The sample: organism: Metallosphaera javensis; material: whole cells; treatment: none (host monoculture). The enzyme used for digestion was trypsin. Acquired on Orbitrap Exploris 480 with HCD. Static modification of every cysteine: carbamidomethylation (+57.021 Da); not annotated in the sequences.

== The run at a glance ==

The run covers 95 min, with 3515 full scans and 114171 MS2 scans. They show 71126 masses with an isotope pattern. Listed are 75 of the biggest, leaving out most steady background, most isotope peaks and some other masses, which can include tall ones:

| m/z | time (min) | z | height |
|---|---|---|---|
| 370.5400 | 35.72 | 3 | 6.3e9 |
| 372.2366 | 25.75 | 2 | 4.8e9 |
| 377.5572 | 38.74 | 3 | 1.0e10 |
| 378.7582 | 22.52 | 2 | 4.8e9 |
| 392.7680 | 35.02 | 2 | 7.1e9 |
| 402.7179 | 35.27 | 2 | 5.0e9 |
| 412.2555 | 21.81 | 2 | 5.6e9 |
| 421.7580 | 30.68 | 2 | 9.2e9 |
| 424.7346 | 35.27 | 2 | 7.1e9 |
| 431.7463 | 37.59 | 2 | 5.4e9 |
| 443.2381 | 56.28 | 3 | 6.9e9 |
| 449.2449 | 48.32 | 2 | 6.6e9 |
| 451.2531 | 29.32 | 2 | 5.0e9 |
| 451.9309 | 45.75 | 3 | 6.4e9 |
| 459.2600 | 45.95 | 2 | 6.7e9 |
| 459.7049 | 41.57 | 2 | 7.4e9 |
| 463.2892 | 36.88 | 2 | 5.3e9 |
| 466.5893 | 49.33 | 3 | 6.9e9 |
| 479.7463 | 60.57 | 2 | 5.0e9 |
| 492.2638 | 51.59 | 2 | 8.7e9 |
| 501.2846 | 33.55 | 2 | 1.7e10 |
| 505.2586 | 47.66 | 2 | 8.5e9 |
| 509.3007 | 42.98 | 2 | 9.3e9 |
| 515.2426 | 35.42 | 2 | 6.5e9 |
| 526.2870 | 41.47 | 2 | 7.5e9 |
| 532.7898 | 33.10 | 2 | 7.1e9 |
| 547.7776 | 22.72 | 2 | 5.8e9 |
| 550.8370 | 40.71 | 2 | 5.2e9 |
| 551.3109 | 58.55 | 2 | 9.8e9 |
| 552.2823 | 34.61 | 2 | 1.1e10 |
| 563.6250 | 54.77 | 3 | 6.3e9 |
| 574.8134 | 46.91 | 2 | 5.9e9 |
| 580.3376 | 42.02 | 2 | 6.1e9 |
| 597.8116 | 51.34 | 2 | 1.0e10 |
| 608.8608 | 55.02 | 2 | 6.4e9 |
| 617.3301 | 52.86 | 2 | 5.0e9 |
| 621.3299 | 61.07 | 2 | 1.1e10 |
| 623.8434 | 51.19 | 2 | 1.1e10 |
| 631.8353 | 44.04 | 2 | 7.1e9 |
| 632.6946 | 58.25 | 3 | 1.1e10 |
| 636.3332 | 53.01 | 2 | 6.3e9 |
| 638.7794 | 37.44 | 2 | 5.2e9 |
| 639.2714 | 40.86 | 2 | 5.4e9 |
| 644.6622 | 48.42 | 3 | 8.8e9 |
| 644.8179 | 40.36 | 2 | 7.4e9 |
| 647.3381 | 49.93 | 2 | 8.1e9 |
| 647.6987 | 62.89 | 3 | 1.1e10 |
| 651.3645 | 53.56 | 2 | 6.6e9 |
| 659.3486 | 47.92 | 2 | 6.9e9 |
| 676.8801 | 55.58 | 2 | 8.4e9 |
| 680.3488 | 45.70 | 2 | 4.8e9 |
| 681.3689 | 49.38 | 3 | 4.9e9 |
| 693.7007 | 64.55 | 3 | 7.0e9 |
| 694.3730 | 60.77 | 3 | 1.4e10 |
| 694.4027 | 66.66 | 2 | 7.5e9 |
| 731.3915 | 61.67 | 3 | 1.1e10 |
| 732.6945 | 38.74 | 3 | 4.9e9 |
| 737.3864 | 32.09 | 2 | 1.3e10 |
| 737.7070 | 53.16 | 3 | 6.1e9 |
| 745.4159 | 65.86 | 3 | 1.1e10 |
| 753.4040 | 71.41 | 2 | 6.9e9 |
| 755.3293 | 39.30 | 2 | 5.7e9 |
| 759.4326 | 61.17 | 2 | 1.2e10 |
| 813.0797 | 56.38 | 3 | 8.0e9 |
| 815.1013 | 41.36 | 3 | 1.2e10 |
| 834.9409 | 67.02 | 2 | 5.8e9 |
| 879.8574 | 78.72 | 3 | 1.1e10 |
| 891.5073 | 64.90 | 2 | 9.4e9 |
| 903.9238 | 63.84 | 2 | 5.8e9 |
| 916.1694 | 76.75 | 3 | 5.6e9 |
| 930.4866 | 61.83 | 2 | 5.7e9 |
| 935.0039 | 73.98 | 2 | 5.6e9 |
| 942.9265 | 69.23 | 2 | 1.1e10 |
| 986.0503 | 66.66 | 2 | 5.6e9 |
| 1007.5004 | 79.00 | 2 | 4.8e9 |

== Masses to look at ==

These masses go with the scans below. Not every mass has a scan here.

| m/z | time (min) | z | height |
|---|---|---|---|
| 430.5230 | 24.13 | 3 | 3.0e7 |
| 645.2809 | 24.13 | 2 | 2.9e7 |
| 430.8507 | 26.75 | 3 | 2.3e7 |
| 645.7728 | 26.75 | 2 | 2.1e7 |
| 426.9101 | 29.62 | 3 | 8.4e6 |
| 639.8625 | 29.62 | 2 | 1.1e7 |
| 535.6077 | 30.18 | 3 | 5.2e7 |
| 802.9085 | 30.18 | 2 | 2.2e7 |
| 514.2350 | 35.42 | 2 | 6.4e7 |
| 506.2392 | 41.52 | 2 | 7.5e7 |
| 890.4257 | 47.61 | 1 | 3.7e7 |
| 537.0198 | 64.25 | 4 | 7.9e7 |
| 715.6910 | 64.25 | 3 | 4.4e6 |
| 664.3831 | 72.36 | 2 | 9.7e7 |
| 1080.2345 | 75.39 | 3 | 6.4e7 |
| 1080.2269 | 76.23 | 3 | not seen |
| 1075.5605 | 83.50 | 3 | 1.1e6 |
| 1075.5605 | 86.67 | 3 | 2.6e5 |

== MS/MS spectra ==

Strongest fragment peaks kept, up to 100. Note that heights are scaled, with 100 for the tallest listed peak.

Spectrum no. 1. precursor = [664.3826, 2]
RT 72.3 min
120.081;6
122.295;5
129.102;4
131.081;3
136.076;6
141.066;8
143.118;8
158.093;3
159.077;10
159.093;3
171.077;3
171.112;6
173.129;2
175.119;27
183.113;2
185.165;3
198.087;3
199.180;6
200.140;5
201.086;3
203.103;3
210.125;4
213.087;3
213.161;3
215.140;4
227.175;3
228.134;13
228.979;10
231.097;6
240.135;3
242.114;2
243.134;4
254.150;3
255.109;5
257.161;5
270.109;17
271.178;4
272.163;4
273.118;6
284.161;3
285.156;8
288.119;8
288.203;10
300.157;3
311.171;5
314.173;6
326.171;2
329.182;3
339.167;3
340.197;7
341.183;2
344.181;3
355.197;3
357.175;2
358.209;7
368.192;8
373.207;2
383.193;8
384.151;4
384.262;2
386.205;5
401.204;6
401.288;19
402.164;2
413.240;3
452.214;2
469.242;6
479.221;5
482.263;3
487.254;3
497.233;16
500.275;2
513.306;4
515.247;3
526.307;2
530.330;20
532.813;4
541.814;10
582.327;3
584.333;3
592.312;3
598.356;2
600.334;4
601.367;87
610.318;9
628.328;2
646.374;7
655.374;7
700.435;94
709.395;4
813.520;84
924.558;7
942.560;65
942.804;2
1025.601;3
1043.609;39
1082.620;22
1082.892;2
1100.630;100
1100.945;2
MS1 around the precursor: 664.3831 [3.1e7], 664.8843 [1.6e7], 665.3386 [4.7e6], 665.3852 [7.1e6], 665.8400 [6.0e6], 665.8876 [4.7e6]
Peak identities:
mz,ion
175.119,y1 +R
288.203,y2 +I
401.288,y3 +L
530.330,y4 +E
601.367,y5 +A
700.435,y6 +V
813.520,y7 +L
942.560,y8 +E
1043.609,y9 +T
1100.630,y10 +G
228.134,b3 +GGI
285.156,b4 +G
386.205,b5 +T
515.247,b6 +E
628.328,b7 +L
158.093,y1-17
271.178,y2-17
384.262,y3-17
513.306,y4-17
924.558,y8-18
1025.601,y9-18
1082.620,y10-18
541.814,y10-18(2+)
598.356,y11-18(2+)
210.125,b3-18
368.192,b5-18
497.233,b6-18
610.318,b7-18
709.395,b8-18
200.140,a3
257.161,a4
358.209,a5
487.254,a6
600.334,a7
655.374,p-18(2+)
131.081,internal-GT-28
141.066,internal-GT-18
143.118,internal-GI-28
159.077,internal-GT
171.112,internal-GI
185.165,internal-LV-28
199.180,internal-LI-28
201.086,internal-AE
203.103,internal-TE-28
213.087,internal-TE-18
213.161,internal-LV
215.140,internal-EL-28
227.175,internal-LI
231.097,internal-TE
243.134,internal-EL
254.150,internal-IGT-18
270.109,internal-GTE-18
272.163,internal-IGT
288.119,internal-GTE
300.157,internal-VAE
314.173,internal-AEL
326.171,internal-TEL-18
329.182,internal-GIGT
344.181,internal-TEL
401.204,internal-IGTE
413.240,internal-ELVA
First choice: GGIGTELVAELIR [secure]

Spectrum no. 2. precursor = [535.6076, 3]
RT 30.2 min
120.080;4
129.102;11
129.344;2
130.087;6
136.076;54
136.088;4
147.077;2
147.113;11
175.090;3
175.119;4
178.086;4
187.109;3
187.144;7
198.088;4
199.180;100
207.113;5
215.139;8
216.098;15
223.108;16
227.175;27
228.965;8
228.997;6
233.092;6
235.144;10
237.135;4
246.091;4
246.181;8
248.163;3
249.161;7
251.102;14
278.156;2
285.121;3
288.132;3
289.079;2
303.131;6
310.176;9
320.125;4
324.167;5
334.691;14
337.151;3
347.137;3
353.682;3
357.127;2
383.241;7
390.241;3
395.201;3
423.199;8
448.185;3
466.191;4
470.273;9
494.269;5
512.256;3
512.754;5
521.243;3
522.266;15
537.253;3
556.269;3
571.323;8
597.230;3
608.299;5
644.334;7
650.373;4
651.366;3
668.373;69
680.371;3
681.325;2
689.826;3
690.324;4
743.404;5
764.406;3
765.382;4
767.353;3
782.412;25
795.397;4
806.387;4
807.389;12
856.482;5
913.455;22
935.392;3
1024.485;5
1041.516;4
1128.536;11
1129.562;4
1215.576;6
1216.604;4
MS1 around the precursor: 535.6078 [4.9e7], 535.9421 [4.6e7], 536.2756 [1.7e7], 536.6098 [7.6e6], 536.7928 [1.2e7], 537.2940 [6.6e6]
Peak identities:
mz,ion
147.113,y1 +K
246.181,y2 +V
383.241,y3 +H
470.273,y4 +S
571.323,y5 +T
668.373,y6 +P
334.691,y6(2+)
782.412,y7 +N
913.455,y8 +M
1041.516,y9 +Q
1128.536,y10 +S
1215.576,y11 +S
608.299,y11(2+)
689.826,y12(2+) +Y
227.175,b2 +LI
390.241,b3 +Y
129.102,y1-18
130.087,y1-17
764.406,y7-18
765.382,y7-17
1024.485,y9-17
512.256,y9-18(2+)
512.754,y9-17(2+)
556.269,y10-17(2+)
199.180,a2
198.088,internal-SQ-18
216.098,internal-SQ
223.108,internal-YS-28
233.092,internal-YS-18
237.135,internal-HV
246.091,internal-MN
251.102,internal-YS
285.121,internal-SSQ-18
303.131,internal-SSQ
324.167,internal-SHV
347.137,internal-SQM
423.199,internal-PTSH
466.191,internal-YSSQ
522.266,internal-PTSHV
136.076,imm(Y)
690.324,y12(2+) 13C
First choice: LIYSSQMNPTSHVK [secure]

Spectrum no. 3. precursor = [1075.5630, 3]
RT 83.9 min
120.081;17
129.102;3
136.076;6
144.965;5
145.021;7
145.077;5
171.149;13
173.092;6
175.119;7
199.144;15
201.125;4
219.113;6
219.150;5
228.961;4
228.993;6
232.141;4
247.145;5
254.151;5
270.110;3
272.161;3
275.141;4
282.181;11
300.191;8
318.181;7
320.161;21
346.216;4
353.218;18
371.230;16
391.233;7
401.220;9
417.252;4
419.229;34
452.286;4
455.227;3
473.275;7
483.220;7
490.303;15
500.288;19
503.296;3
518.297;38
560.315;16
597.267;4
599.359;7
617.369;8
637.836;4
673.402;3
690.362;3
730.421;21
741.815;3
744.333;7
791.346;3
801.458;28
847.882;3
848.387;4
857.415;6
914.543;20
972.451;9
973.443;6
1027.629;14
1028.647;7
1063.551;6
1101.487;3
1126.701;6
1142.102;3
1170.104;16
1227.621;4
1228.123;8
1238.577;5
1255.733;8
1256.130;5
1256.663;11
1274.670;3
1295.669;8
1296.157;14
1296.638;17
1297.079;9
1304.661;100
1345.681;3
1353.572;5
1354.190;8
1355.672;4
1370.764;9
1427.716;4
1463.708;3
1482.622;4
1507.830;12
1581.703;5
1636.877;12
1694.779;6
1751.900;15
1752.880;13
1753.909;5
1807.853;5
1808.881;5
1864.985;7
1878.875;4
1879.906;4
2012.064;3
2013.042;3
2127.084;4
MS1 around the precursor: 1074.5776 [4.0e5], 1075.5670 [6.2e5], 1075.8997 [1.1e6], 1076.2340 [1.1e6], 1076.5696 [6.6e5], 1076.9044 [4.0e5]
Peak identities:
mz,ion
175.119,y1 +R
232.141,y2 +G
503.296,y5 +GTL
560.315,y6 +G
673.402,y7 +I
730.421,y8 +G
801.458,y9 +A
914.543,y10 +I
1027.629,y11 +I
1126.701,y12 +V
1255.733,y13 +E
1370.764,y14 +D
1507.830,y15 +H
1636.877,y16 +E
1751.900,y17 +D
1864.985,y18 +I
2012.064,y19 +F
1063.551,y20(2+) +N
1170.104,y23(2+) +GGV
1227.621,y24(2+) +D
1256.130,y25(2+) +G
1304.661,y26(2+) +P
1354.190,y27(2+) +V
1427.716,y28(2+) +F
199.144,b2 +VV
300.191,b3 +T
371.230,b4 +A
518.297,b5 +F
617.369,b6 +V
1296.157,y26-17(2+)
1345.681,y27-17(2+)
282.181,b3-18
353.218,b4-18
500.288,b5-18
599.359,b6-18
171.149,a2
490.303,a5
173.092,internal-TA
201.125,internal-VT
219.113,internal-AF
219.150,internal-FV-28
247.145,internal-FV
254.151,internal-VPG
270.110,internal-PGD
272.161,internal-VTA
318.181,internal-AFV
320.161,internal-TAF
401.220,internal-FVPG
419.229,internal-VTAF
483.220,internal-PGDGGV
120.081,imm(F)
1228.123,y24(2+) 13C
First choice: VVTAFVPGDGGVNFIDEHDEVIIAGIGGTLGR [secure]

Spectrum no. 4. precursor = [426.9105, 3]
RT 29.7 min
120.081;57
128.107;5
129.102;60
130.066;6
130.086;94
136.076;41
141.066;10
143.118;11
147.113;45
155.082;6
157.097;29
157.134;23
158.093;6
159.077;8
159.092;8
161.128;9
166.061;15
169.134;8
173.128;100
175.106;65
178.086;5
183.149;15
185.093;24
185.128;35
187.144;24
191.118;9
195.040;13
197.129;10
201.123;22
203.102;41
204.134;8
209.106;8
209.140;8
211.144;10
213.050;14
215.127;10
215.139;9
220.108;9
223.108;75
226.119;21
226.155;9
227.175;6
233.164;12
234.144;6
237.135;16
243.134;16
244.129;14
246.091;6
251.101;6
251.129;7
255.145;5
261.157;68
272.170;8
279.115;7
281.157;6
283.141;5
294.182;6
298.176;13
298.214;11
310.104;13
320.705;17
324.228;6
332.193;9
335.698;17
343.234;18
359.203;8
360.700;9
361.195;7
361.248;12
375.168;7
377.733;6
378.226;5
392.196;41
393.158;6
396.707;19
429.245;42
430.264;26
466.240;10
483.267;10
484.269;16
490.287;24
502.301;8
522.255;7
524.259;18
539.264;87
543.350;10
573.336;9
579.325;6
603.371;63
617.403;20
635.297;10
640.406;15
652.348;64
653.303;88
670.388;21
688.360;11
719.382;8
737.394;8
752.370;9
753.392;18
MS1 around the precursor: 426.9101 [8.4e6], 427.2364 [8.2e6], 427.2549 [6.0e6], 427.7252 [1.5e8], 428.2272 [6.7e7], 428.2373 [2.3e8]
Peak identities:
mz,ion
147.113,y1 +K
204.134,y2 +G
332.193,y4 +GA
429.245,y5 +P
215.127,y5(2+)
209.106,b2 +AH
466.240,b5 +TVG
579.325,b6 +I
737.394,b8 +TG
129.102,y1-18
130.086,y1-17
719.382,b8-18
First choice: AHTVGITGIPGAGK [probable]

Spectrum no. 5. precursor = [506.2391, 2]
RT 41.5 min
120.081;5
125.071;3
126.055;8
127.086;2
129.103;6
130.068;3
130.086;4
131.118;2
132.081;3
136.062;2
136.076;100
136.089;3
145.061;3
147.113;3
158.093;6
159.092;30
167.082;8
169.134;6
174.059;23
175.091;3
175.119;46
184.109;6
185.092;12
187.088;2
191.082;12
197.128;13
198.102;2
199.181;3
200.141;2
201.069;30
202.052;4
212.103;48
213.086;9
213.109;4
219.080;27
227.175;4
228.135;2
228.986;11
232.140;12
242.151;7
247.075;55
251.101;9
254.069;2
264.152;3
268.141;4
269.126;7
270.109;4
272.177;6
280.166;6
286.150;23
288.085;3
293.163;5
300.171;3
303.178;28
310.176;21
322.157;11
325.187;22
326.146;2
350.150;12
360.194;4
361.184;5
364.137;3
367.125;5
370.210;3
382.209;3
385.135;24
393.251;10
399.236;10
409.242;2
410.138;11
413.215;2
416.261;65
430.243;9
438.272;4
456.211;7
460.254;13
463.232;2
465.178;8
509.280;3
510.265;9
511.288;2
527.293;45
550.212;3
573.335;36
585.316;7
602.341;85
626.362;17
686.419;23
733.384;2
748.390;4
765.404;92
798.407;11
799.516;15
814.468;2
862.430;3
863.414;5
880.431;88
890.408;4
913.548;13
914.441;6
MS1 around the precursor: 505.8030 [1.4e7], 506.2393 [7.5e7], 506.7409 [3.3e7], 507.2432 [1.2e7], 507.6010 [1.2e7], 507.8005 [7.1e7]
Peak identities:
mz,ion
175.119,y1 +R
303.178,y2 +Q
416.261,y3 +I
602.341,y4 +W
765.404,y5 +Y
880.431,y6 +D
247.075,b2 +MD
410.138,b3 +Y
158.093,y1-17
286.150,y2-17
399.236,y3-17
585.316,y4-17
293.163,y4-17(2+)
219.080,a2
242.151,internal-IQ
272.177,internal-WI-28
300.171,internal-WI
322.157,internal-YW-28
350.150,internal-YW
463.232,internal-YWI
465.178,internal-DYW
136.076,imm(Y)
159.092,imm(W)
First choice: MDYWIQR [secure]

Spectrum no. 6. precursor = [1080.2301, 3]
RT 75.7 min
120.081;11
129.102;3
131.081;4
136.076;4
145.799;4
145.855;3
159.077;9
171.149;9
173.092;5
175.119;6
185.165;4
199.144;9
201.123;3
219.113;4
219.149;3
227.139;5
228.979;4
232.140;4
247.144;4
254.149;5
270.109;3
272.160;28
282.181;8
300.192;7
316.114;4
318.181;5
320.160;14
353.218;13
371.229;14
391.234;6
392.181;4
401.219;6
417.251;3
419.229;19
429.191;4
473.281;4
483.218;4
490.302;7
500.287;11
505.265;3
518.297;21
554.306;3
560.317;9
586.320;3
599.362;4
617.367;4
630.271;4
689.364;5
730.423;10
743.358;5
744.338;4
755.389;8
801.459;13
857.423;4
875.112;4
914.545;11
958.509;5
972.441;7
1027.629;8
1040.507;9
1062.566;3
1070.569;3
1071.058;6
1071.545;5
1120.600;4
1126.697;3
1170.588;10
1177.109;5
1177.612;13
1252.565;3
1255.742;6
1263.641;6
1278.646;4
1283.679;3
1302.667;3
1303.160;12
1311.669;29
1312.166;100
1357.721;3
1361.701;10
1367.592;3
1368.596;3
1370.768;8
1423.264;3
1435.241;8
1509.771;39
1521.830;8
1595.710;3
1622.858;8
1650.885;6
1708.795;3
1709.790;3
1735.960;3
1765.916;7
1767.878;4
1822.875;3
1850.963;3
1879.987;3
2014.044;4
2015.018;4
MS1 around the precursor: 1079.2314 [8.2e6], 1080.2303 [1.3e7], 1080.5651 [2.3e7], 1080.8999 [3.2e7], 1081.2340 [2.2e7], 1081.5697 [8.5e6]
Relative to scan 3, this peptide measures about 14.00 Da heavier. The peaks in common include scan 3's y6, y8, y9, y10, y11, y12, y13 and y14. Moved by the same mass, divided by the ion's charge: that scan's y16 to 1650.885, y17 to 1765.916, y20(2+) to 1070.569, y23(2+) to 1177.109, y26(2+) to 1311.669.
Peak identities:
mz,ion
175.119,y1 +R
232.140,y2 +G
560.317,y6
730.423,y8 +GI
801.459,y9 +A
914.545,y10 +I
1027.629,y11 +I
1126.697,y12 +V
1255.742,y13 +E
1370.768,y14 +D
1650.885,y16 +E(me)H
1765.916,y17 +D
1070.569,y20(2+) +NFI
1177.109,y23(2+) +GGV
1311.669,y26(2+) +PGD
199.144,b2 +VV
300.192,b3 +T
371.229,b4 +A
518.297,b5 +F
617.367,b6 +V
1302.667,y26-18(2+)
1303.160,y26-17(2+)
282.181,b3-18
353.218,b4-18
500.287,b5-18
599.362,b6-18
171.149,a2
490.302,a5
254.149,internal-VPG
270.109,internal-PGD
272.160,internal-VTA
318.181,internal-AFV
320.160,internal-TAF
401.219,internal-FVPG
419.229,internal-VTAF
483.218,internal-PGDGGV
120.081,imm(F)
1177.612,y23(2+) 13C
First choice: VVTAFVPGDGGVNFIDE(me)HDEVIIAGIGGTLGR [uncertain] / VVTAFVPGDGGVNFIDEHD(me)EVIIAGIGGTLGR [outside chance] / VVTAFVPGDGGVNFID(me)EHDEVIIAGIGGTLGR [outside chance]
The peaks do not settle the modification site.

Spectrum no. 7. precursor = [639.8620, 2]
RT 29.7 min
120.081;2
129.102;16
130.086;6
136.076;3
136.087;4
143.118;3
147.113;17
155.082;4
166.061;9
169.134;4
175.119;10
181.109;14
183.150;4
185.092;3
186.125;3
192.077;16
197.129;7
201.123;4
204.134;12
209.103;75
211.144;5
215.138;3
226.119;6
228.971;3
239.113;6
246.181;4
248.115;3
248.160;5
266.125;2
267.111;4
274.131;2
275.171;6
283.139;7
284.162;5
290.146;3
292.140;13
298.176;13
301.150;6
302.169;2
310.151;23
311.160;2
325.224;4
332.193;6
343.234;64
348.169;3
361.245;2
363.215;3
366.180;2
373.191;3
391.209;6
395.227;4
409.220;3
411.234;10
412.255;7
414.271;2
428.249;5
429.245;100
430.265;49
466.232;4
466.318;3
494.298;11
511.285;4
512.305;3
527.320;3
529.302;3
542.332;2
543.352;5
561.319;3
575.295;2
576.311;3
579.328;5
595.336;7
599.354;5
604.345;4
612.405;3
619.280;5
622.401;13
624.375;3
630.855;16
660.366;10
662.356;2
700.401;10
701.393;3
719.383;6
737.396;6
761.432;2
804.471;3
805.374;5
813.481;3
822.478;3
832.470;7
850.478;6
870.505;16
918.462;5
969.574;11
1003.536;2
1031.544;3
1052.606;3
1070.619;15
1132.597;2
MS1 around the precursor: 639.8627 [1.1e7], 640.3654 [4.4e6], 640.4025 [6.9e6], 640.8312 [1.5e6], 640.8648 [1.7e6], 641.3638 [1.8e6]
The same neutral mass as scan 4, in a different charge state and at about the same time. Recurring here: scan 4's b2, b6, b8, y1, y2, y4 and y5.
Peak identities:
mz,ion
147.113,y1 +K
204.134,y2 +G
275.171,y3 +A
332.193,y4 +G
429.245,y5 +P
542.332,y6 +I
599.354,y7 +G
700.401,y8 +T
813.481,y9 +I
870.505,y10 +G
969.574,y11 +V
1070.619,y12 +T
604.345,y13(2+) +H
209.103,b2 +AH
310.151,b3 +T
409.220,b4 +V
579.328,b6 +GI
737.396,b8 +TG
850.478,b9 +I
1132.597,b13
129.102,y1-18
130.086,y1-17
186.125,y2-18
1052.606,y12-18
595.336,y13-18(2+)
292.140,b3-18
391.209,b4-18
561.319,b6-18
662.356,b7-18
719.383,b8-18
832.470,b9-18
181.109,a2
822.478,a9
630.855,p-18(2+)
155.082,internal-PG
183.150,internal-IP-28
197.129,internal-IT-18
201.123,internal-TV
211.144,internal-IP
215.138,internal-IT
226.119,internal-PGA
239.113,internal-HT
283.139,internal-PGAG
First choice: AHTVGITGIPGAGK [secure]

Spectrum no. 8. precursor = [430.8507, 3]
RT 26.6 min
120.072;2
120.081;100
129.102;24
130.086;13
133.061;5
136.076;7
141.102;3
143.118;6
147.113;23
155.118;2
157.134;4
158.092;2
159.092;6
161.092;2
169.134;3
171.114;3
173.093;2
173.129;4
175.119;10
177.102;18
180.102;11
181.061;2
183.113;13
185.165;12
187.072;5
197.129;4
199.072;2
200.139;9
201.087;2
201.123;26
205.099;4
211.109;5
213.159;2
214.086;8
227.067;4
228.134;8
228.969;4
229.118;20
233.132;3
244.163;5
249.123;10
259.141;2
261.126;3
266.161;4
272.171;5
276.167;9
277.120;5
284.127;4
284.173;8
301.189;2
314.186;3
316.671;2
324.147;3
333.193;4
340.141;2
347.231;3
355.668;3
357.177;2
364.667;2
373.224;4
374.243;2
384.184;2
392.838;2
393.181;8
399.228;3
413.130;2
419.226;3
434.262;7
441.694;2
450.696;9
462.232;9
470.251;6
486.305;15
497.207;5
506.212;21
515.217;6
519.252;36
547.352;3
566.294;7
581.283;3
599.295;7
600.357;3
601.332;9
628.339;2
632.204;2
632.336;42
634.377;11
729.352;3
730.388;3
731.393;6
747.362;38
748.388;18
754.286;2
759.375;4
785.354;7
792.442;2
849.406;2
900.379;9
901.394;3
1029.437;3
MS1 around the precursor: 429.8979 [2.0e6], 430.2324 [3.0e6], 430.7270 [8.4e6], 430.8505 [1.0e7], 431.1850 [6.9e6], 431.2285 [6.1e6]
Peak identities:
mz,ion
147.113,y1 +K
284.173,y2 +H
470.251,y3 +W
599.295,y4 +E
364.667,y5(2+) +E
785.354,y6 +G
393.181,y6(2+)
900.379,y7 +N(deam)
450.696,y7(2+)
1029.437,y8 +E
515.217,y8(2+)
392.838,y9(3+) +F
129.102,y1-18
130.086,y1-17
266.161,y2-18
581.283,y4-18
355.668,y5-18(2+)
384.184,y6-18(2+)
441.694,y7-18(2+)
506.212,y8-18(2+)
120.081,imm(F)
159.092,imm(W)
First choice: GGFEN(deam)GEEWHK [secure]

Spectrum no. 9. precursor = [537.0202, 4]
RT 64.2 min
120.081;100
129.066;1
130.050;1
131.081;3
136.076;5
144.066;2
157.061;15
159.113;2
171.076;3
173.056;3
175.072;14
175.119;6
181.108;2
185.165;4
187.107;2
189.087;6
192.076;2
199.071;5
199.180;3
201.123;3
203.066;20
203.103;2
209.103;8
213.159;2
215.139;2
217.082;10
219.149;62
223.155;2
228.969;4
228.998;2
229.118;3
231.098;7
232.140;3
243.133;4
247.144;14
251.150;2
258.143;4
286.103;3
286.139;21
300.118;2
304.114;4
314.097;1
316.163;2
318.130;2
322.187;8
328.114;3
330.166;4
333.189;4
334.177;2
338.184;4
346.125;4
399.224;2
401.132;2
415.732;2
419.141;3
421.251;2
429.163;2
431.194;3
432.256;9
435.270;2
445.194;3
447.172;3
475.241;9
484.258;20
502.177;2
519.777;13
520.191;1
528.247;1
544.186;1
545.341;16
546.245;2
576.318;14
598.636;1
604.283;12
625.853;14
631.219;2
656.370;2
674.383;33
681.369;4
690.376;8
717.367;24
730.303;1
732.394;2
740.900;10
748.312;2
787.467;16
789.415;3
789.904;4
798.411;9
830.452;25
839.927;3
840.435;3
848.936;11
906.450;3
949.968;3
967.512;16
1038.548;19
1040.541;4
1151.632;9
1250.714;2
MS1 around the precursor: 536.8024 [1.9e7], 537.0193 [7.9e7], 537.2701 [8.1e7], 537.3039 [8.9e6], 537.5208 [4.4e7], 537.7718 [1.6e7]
Peak identities:
mz,ion
175.119,y1 +R
338.184,y2 +Y
475.241,y3 +H
604.283,y4 +E
717.367,y5 +I
830.452,y6 +L
415.732,y6(2+)
967.512,y7 +H
484.258,y7(2+)
1038.548,y8 +A
519.777,y8(2+)
1151.632,y9 +I
576.318,y9(2+)
625.853,y10(2+) +V
690.376,y11(2+) +E
740.900,y12(2+) +T
798.411,y13(2+) +D
848.936,y14(2+) +T
906.450,y15(2+) +D
949.968,y16(2+) +S
247.144,b2 +FV
334.177,b3 +S
681.369,y11-18(2+)
789.415,y13-18(2+)
789.904,y13-17(2+)
839.927,y14-18(2+)
316.163,b3-18
431.194,b4-18
748.312,b7-18
219.149,a2
159.113,internal-VS-28
175.072,internal-SD-28
181.108,internal-AH-28
185.165,internal-VI-28
187.107,internal-VS
189.087,internal-DT-28
199.071,internal-DT-18
201.123,internal-EV-28
203.066,internal-SD
203.103,internal-TE-28
209.103,internal-AH
213.159,internal-VI
215.139,internal-IE-28
217.082,internal-DT
223.155,internal-HL-28
229.118,internal-EV
231.098,internal-TE
243.133,internal-IE
251.150,internal-HL
286.103,internal-SDT-18
300.118,internal-TDT-18
304.114,internal-SDT
318.130,internal-TDT
322.187,internal-IAH
328.114,internal-DTE-18
330.166,internal-TEV
346.125,internal-DTE
419.141,internal-SDTD
435.270,internal-IAHL
445.194,internal-DTEV
447.172,internal-TDTE
120.081,imm(F)
136.076,imm(Y)
840.435,y14-18(2+) 13C
First choice: FVSDTDTEVIAHLIEHYR [secure]

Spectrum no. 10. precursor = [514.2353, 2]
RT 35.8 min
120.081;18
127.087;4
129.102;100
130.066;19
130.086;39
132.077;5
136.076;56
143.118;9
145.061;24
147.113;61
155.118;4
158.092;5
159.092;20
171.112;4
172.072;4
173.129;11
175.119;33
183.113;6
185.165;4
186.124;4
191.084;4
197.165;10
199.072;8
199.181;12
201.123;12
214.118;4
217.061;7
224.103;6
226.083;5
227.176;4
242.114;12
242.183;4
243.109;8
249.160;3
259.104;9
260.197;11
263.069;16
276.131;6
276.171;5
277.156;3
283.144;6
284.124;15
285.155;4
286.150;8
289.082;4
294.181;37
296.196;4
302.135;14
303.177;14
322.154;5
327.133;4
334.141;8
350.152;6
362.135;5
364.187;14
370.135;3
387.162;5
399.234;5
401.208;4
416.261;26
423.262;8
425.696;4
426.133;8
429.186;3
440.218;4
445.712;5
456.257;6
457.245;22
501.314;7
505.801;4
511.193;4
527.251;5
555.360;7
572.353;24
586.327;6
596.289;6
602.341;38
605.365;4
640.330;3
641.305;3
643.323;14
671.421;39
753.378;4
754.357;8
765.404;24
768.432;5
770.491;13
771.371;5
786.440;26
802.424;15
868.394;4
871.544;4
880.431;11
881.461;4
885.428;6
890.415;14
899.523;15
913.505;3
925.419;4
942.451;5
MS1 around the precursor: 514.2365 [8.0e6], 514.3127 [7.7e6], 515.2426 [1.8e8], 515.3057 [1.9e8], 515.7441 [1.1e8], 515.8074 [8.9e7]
Against scan 5, the neutral mass is about 15.99 Da heavier. Recurring here: scan 5's y1, y2, y3, y4, y5 and y6. Shifted by that mass: scan 5's b2 to 263.069, b3 to 426.133.
Peak identities:
mz,ion
175.119,y1 +R
303.177,y2 +Q
416.261,y3 +I
602.341,y4 +W
765.404,y5 +Y
880.431,y6 +D
263.069,b2 +M(ox)D
426.133,b3 +Y
158.092,y1-17
286.150,y2-17
399.234,y3-17
199.072,b2-64
362.135,b3-64
136.076,imm(Y)
159.092,imm(W)
First choice: M(ox)DYWIQR [secure]
Apparently also in the isolation window: KLSLYYLK (2+, m/z 514.31): y1 147.113, y2 260.197, y3 423.262, y4 586.327, b5 605.365, b6 768.432, y6 786.440, y7 899.523

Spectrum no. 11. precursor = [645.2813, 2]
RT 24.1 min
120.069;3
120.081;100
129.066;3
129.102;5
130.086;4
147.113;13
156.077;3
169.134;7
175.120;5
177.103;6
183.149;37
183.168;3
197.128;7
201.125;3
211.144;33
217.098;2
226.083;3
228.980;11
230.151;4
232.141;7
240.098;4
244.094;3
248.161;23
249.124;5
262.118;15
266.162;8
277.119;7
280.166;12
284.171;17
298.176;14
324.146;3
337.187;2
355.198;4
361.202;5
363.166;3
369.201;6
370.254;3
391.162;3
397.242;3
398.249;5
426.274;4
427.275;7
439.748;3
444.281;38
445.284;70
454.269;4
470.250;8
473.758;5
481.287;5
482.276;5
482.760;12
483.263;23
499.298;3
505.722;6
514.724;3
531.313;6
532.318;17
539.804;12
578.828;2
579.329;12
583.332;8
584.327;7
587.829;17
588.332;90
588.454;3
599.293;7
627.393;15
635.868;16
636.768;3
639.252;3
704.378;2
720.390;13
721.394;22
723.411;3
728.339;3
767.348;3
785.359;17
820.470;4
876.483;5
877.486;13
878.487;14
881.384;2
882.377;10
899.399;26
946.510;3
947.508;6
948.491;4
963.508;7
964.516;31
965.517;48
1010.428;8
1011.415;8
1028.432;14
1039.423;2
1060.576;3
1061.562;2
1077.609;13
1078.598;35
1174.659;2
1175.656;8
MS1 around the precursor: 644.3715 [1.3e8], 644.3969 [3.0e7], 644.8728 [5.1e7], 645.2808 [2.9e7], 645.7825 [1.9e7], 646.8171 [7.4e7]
Against scan 8, this peptide measures about 0.98 Da lighter. The peaks in common include scan 8's y1, y2, y3, y4 and y6. Shifted by that mass, divided by the ion's charge: scan 8's y7 to 899.399, y8 to 1028.432, y8(2+) to 514.724.
Peak identities:
mz,ion
147.113,y1 +K
284.171,y2 +H
470.250,y3 +W
599.293,y4 +E
728.339,y5 +E
785.359,y6 +G
899.399,y7 +N
1028.432,y8 +E
514.724,y8(2+)
262.118,b3 +GGF
391.162,b4 +E
129.102,y1-18
130.086,y1-17
266.162,y2-18
767.348,y6-18
881.384,y7-18
882.377,y7-17
1010.428,y8-18
1011.415,y8-17
505.722,y8-18(2+)
363.166,a4
636.768,p-17(2+)
120.081,imm(F)
First choice: GGFENGEEWHK [secure]
Apparently also in the isolation window: LPISGVHTLHGR (2+, m/z 643.87): y1 175.120, b2 211.144, y2 232.141, y3 369.201, y5 583.332, y6 720.390, y8 876.483, y9 963.508

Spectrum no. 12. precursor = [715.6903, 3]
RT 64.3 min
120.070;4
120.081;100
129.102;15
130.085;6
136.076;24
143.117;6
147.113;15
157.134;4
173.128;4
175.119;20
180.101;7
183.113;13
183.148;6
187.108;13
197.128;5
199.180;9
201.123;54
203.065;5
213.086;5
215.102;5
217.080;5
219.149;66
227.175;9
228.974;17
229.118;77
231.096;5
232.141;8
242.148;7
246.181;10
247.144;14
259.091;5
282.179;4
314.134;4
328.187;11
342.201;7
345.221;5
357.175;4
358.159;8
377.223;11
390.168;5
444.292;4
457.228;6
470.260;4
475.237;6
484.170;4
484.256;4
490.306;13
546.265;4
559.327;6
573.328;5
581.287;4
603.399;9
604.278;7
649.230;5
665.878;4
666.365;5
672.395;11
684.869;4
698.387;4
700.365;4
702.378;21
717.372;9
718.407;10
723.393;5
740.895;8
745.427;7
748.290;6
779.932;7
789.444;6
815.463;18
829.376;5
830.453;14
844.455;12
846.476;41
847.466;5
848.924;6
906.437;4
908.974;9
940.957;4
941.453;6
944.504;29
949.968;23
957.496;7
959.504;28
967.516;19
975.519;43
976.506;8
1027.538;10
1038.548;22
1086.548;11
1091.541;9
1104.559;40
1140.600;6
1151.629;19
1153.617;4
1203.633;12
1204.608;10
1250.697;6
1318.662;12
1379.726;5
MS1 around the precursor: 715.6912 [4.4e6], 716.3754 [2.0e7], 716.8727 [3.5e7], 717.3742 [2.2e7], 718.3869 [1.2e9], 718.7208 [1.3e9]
Same neutral mass as scan 9, in a different charge state and at about the same time. The peaks in common include scan 9's y7, y7(2+), y8, y9, y12(2+), y14(2+), y15(2+) and y16(2+).
Peak identities:
mz,ion
175.119,y1 +R
475.237,y3 +HY
604.278,y4 +E
717.372,y5 +I
830.453,y6 +L
967.516,y7 +H
484.256,y7(2+)
1038.548,y8 +A
1151.629,y9 +I
1250.697,y10 +V
1379.726,y11 +E
740.895,y12(2+) +T
848.924,y14(2+) +TD
906.437,y15(2+) +D
949.968,y16(2+) +S
247.144,b2 +FV
457.228,y3-18
940.957,y16-18(2+)
941.453,y16-17(2+)
219.149,a2
342.201,internal-EVI
120.081,imm(F)
136.076,imm(Y)
First choice: FVSDTDTEVIAHLIEHYR [secure]

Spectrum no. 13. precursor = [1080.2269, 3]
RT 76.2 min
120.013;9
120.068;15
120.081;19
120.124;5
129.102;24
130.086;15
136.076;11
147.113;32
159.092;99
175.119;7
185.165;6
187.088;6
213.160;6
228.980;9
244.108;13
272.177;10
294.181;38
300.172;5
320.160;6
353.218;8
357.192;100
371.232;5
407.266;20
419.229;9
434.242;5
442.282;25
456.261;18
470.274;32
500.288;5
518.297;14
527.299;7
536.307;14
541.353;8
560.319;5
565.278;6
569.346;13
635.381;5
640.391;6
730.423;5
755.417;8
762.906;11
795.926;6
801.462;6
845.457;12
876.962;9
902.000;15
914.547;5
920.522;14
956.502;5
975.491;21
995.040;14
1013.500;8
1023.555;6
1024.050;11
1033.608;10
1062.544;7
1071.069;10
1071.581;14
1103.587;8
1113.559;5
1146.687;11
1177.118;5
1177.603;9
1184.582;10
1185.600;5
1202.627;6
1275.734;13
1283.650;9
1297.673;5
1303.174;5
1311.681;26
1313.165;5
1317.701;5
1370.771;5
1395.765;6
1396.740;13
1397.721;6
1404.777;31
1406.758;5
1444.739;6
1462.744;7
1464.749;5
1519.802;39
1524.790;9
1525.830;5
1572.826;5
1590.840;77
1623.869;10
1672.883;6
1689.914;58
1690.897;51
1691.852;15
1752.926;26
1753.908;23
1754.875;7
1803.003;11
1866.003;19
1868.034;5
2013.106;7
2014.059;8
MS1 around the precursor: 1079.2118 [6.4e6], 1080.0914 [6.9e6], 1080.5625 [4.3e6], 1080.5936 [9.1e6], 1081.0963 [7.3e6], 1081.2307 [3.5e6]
Peak identities:
mz,ion
175.119,y1 +R
560.319,y6
730.423,y8 +GI
801.462,y9 +A
914.547,y10 +I
1370.771,y14
1177.118,y23(2+)
371.232,b4
518.297,b5 +F
1283.650,b25(2+)
353.218,b4-18
500.288,b5-18
120.081,imm(F)
First choice: VVTAFVPGDGGVNFID(me)EHDEVIIAGIGGTLGR [outside chance] / VVTAFVPGDGGVNFIDE(me)HDEVIIAGIGGTLGR [outside chance]
The peaks do not settle the modification site.

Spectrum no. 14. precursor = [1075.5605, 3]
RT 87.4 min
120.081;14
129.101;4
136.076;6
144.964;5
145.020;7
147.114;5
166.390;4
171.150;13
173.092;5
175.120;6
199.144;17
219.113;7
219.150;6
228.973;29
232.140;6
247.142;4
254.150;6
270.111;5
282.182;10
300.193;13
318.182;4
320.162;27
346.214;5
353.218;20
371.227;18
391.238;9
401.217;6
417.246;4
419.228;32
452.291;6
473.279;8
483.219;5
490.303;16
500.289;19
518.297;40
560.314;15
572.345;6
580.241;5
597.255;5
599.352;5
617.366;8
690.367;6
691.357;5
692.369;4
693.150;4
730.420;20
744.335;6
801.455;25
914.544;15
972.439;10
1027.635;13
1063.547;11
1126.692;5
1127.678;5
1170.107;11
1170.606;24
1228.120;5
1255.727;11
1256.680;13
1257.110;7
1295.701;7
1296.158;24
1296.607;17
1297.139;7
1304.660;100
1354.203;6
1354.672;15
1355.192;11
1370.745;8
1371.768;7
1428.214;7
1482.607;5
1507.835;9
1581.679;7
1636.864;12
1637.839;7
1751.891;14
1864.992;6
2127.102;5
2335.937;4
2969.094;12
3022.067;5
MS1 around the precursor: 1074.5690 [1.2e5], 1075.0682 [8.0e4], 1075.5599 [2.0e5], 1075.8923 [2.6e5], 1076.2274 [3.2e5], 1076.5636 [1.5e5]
Same precursor as scan 3, but 4 min later. Recurring here: scan 3's y15, y16, y17, y18, y20(2+), y23(2+), y26(2+) and y27(2+).
Peak identities:
mz,ion
175.120,y1 +R
232.140,y2 +G
560.314,y6
730.420,y8 +GI
801.455,y9 +A
914.544,y10 +I
1027.635,y11 +I
1126.692,y12 +V
1255.727,y13 +E
1370.745,y14 +D
1507.835,y15 +H
1636.864,y16 +E
1751.891,y17 +D
1864.992,y18 +I
1063.547,y20(2+) +NF
1170.107,y23(2+) +GGV
1304.660,y26(2+) +PGD
1354.203,y27(2+) +V
199.144,b2 +VV
300.193,b3 +T
371.227,b4 +A
518.297,b5 +F
617.366,b6 +V
1296.158,y26-17(2+)
282.182,b3-18
353.218,b4-18
500.289,b5-18
599.352,b6-18
171.150,a2
490.303,a5
173.092,internal-TA
219.113,internal-AF
219.150,internal-FV-28
247.142,internal-FV
254.150,internal-VPG
270.111,internal-PGD
318.182,internal-AFV
320.162,internal-TAF
401.217,internal-FVPG
419.228,internal-VTAF
483.219,internal-PGDGGV
120.081,imm(F)
1170.606,y23(2+) 13C
First choice: VVTAFVPGDGGVNFIDEHDEVIIAGIGGTLGR [secure]

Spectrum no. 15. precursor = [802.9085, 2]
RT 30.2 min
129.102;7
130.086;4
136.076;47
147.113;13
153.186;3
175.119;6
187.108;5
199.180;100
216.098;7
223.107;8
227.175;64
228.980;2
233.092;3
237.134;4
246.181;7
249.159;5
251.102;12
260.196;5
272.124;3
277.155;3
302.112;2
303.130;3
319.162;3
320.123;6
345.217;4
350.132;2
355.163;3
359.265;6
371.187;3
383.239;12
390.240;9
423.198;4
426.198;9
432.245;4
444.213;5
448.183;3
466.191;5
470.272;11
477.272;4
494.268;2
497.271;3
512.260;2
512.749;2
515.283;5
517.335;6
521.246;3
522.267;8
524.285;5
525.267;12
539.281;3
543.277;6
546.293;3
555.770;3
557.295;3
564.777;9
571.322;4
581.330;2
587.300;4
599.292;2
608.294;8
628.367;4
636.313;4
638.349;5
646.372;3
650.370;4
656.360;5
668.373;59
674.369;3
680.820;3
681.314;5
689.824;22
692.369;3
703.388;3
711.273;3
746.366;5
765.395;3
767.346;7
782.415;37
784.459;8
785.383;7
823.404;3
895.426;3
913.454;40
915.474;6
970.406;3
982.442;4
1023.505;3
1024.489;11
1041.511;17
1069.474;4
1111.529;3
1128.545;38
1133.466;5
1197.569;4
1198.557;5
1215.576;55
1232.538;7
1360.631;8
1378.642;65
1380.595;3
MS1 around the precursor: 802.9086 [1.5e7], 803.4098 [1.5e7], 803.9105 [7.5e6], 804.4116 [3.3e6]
The same neutral mass as scan 2, in a different charge state and at about the same time. The peaks in common include scan 2's y6, y7, y8, y9, y10, y11, y11(2+) and y12(2+).
Peak identities:
mz,ion
147.113,y1 +K
246.181,y2 +V
383.239,y3 +H
470.272,y4 +S
571.322,y5 +T
668.373,y6 +P
782.415,y7 +N
913.454,y8 +M
1041.511,y9 +Q
1128.545,y10 +S
564.777,y10(2+)
1215.576,y11 +S
608.294,y11(2+)
1378.642,y12 +Y
689.824,y12(2+)
746.366,y13(2+) +I
227.175,b2 +LI
390.240,b3 +Y
477.272,b4 +S
823.404,b7 +SQM
129.102,y1-18
130.086,y1-17
765.395,y7-17
1023.505,y9-18
1024.489,y9-17
512.260,y9-18(2+)
512.749,y9-17(2+)
1111.529,y10-17
555.770,y10-18(2+)
1197.569,y11-18
1198.557,y11-17
599.292,y11-18(2+)
1360.631,y12-18
680.820,y12-18(2+)
681.314,y12-17(2+)
546.293,b5-18
199.180,a2
216.098,internal-SQ
223.107,internal-YS-28
233.092,internal-YS-18
237.134,internal-HV
249.159,internal-IY-28
251.102,internal-YS
277.155,internal-IY
303.130,internal-SSQ
423.198,internal-PTSH
466.191,internal-YSSQ
522.267,internal-PTSHV
136.076,imm(Y)
First choice: LIYSSQMNPTSHVK [secure]

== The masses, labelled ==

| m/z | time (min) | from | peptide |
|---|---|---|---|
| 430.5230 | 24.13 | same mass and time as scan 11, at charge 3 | GGFENGEEWHK |
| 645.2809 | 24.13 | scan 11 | GGFENGEEWHK |
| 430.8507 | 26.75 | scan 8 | GGFEN(deam)GEEWHK |
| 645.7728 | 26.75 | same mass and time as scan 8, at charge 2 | GGFEN(deam)GEEWHK |
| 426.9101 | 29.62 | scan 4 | AHTVGITGIPGAGK |
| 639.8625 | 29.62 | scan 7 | AHTVGITGIPGAGK |
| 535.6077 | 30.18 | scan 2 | LIYSSQMNPTSHVK |
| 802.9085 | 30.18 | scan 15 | LIYSSQMNPTSHVK |
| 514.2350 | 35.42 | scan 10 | M(ox)DYWIQR |
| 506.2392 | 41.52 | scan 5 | MDYWIQR |
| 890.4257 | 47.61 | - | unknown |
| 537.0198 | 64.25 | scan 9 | FVSDTDTEVIAHLIEHYR |
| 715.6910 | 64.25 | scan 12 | FVSDTDTEVIAHLIEHYR |
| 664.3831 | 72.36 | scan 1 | GGIGTELVAELIR |
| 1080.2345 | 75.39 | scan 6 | VVTAFVPGDGGVNFIDE(me)HDEVIIAGIGGTLGR (uncertain) |
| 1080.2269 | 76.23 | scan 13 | VVTAFVPGDGGVNFID(me)EHDEVIIAGIGGTLGR (only a guess) |
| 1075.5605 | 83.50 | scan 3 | VVTAFVPGDGGVNFIDEHDEVIIAGIGGTLGR |
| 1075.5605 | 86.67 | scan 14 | VVTAFVPGDGGVNFIDEHDEVIIAGIGGTLGR |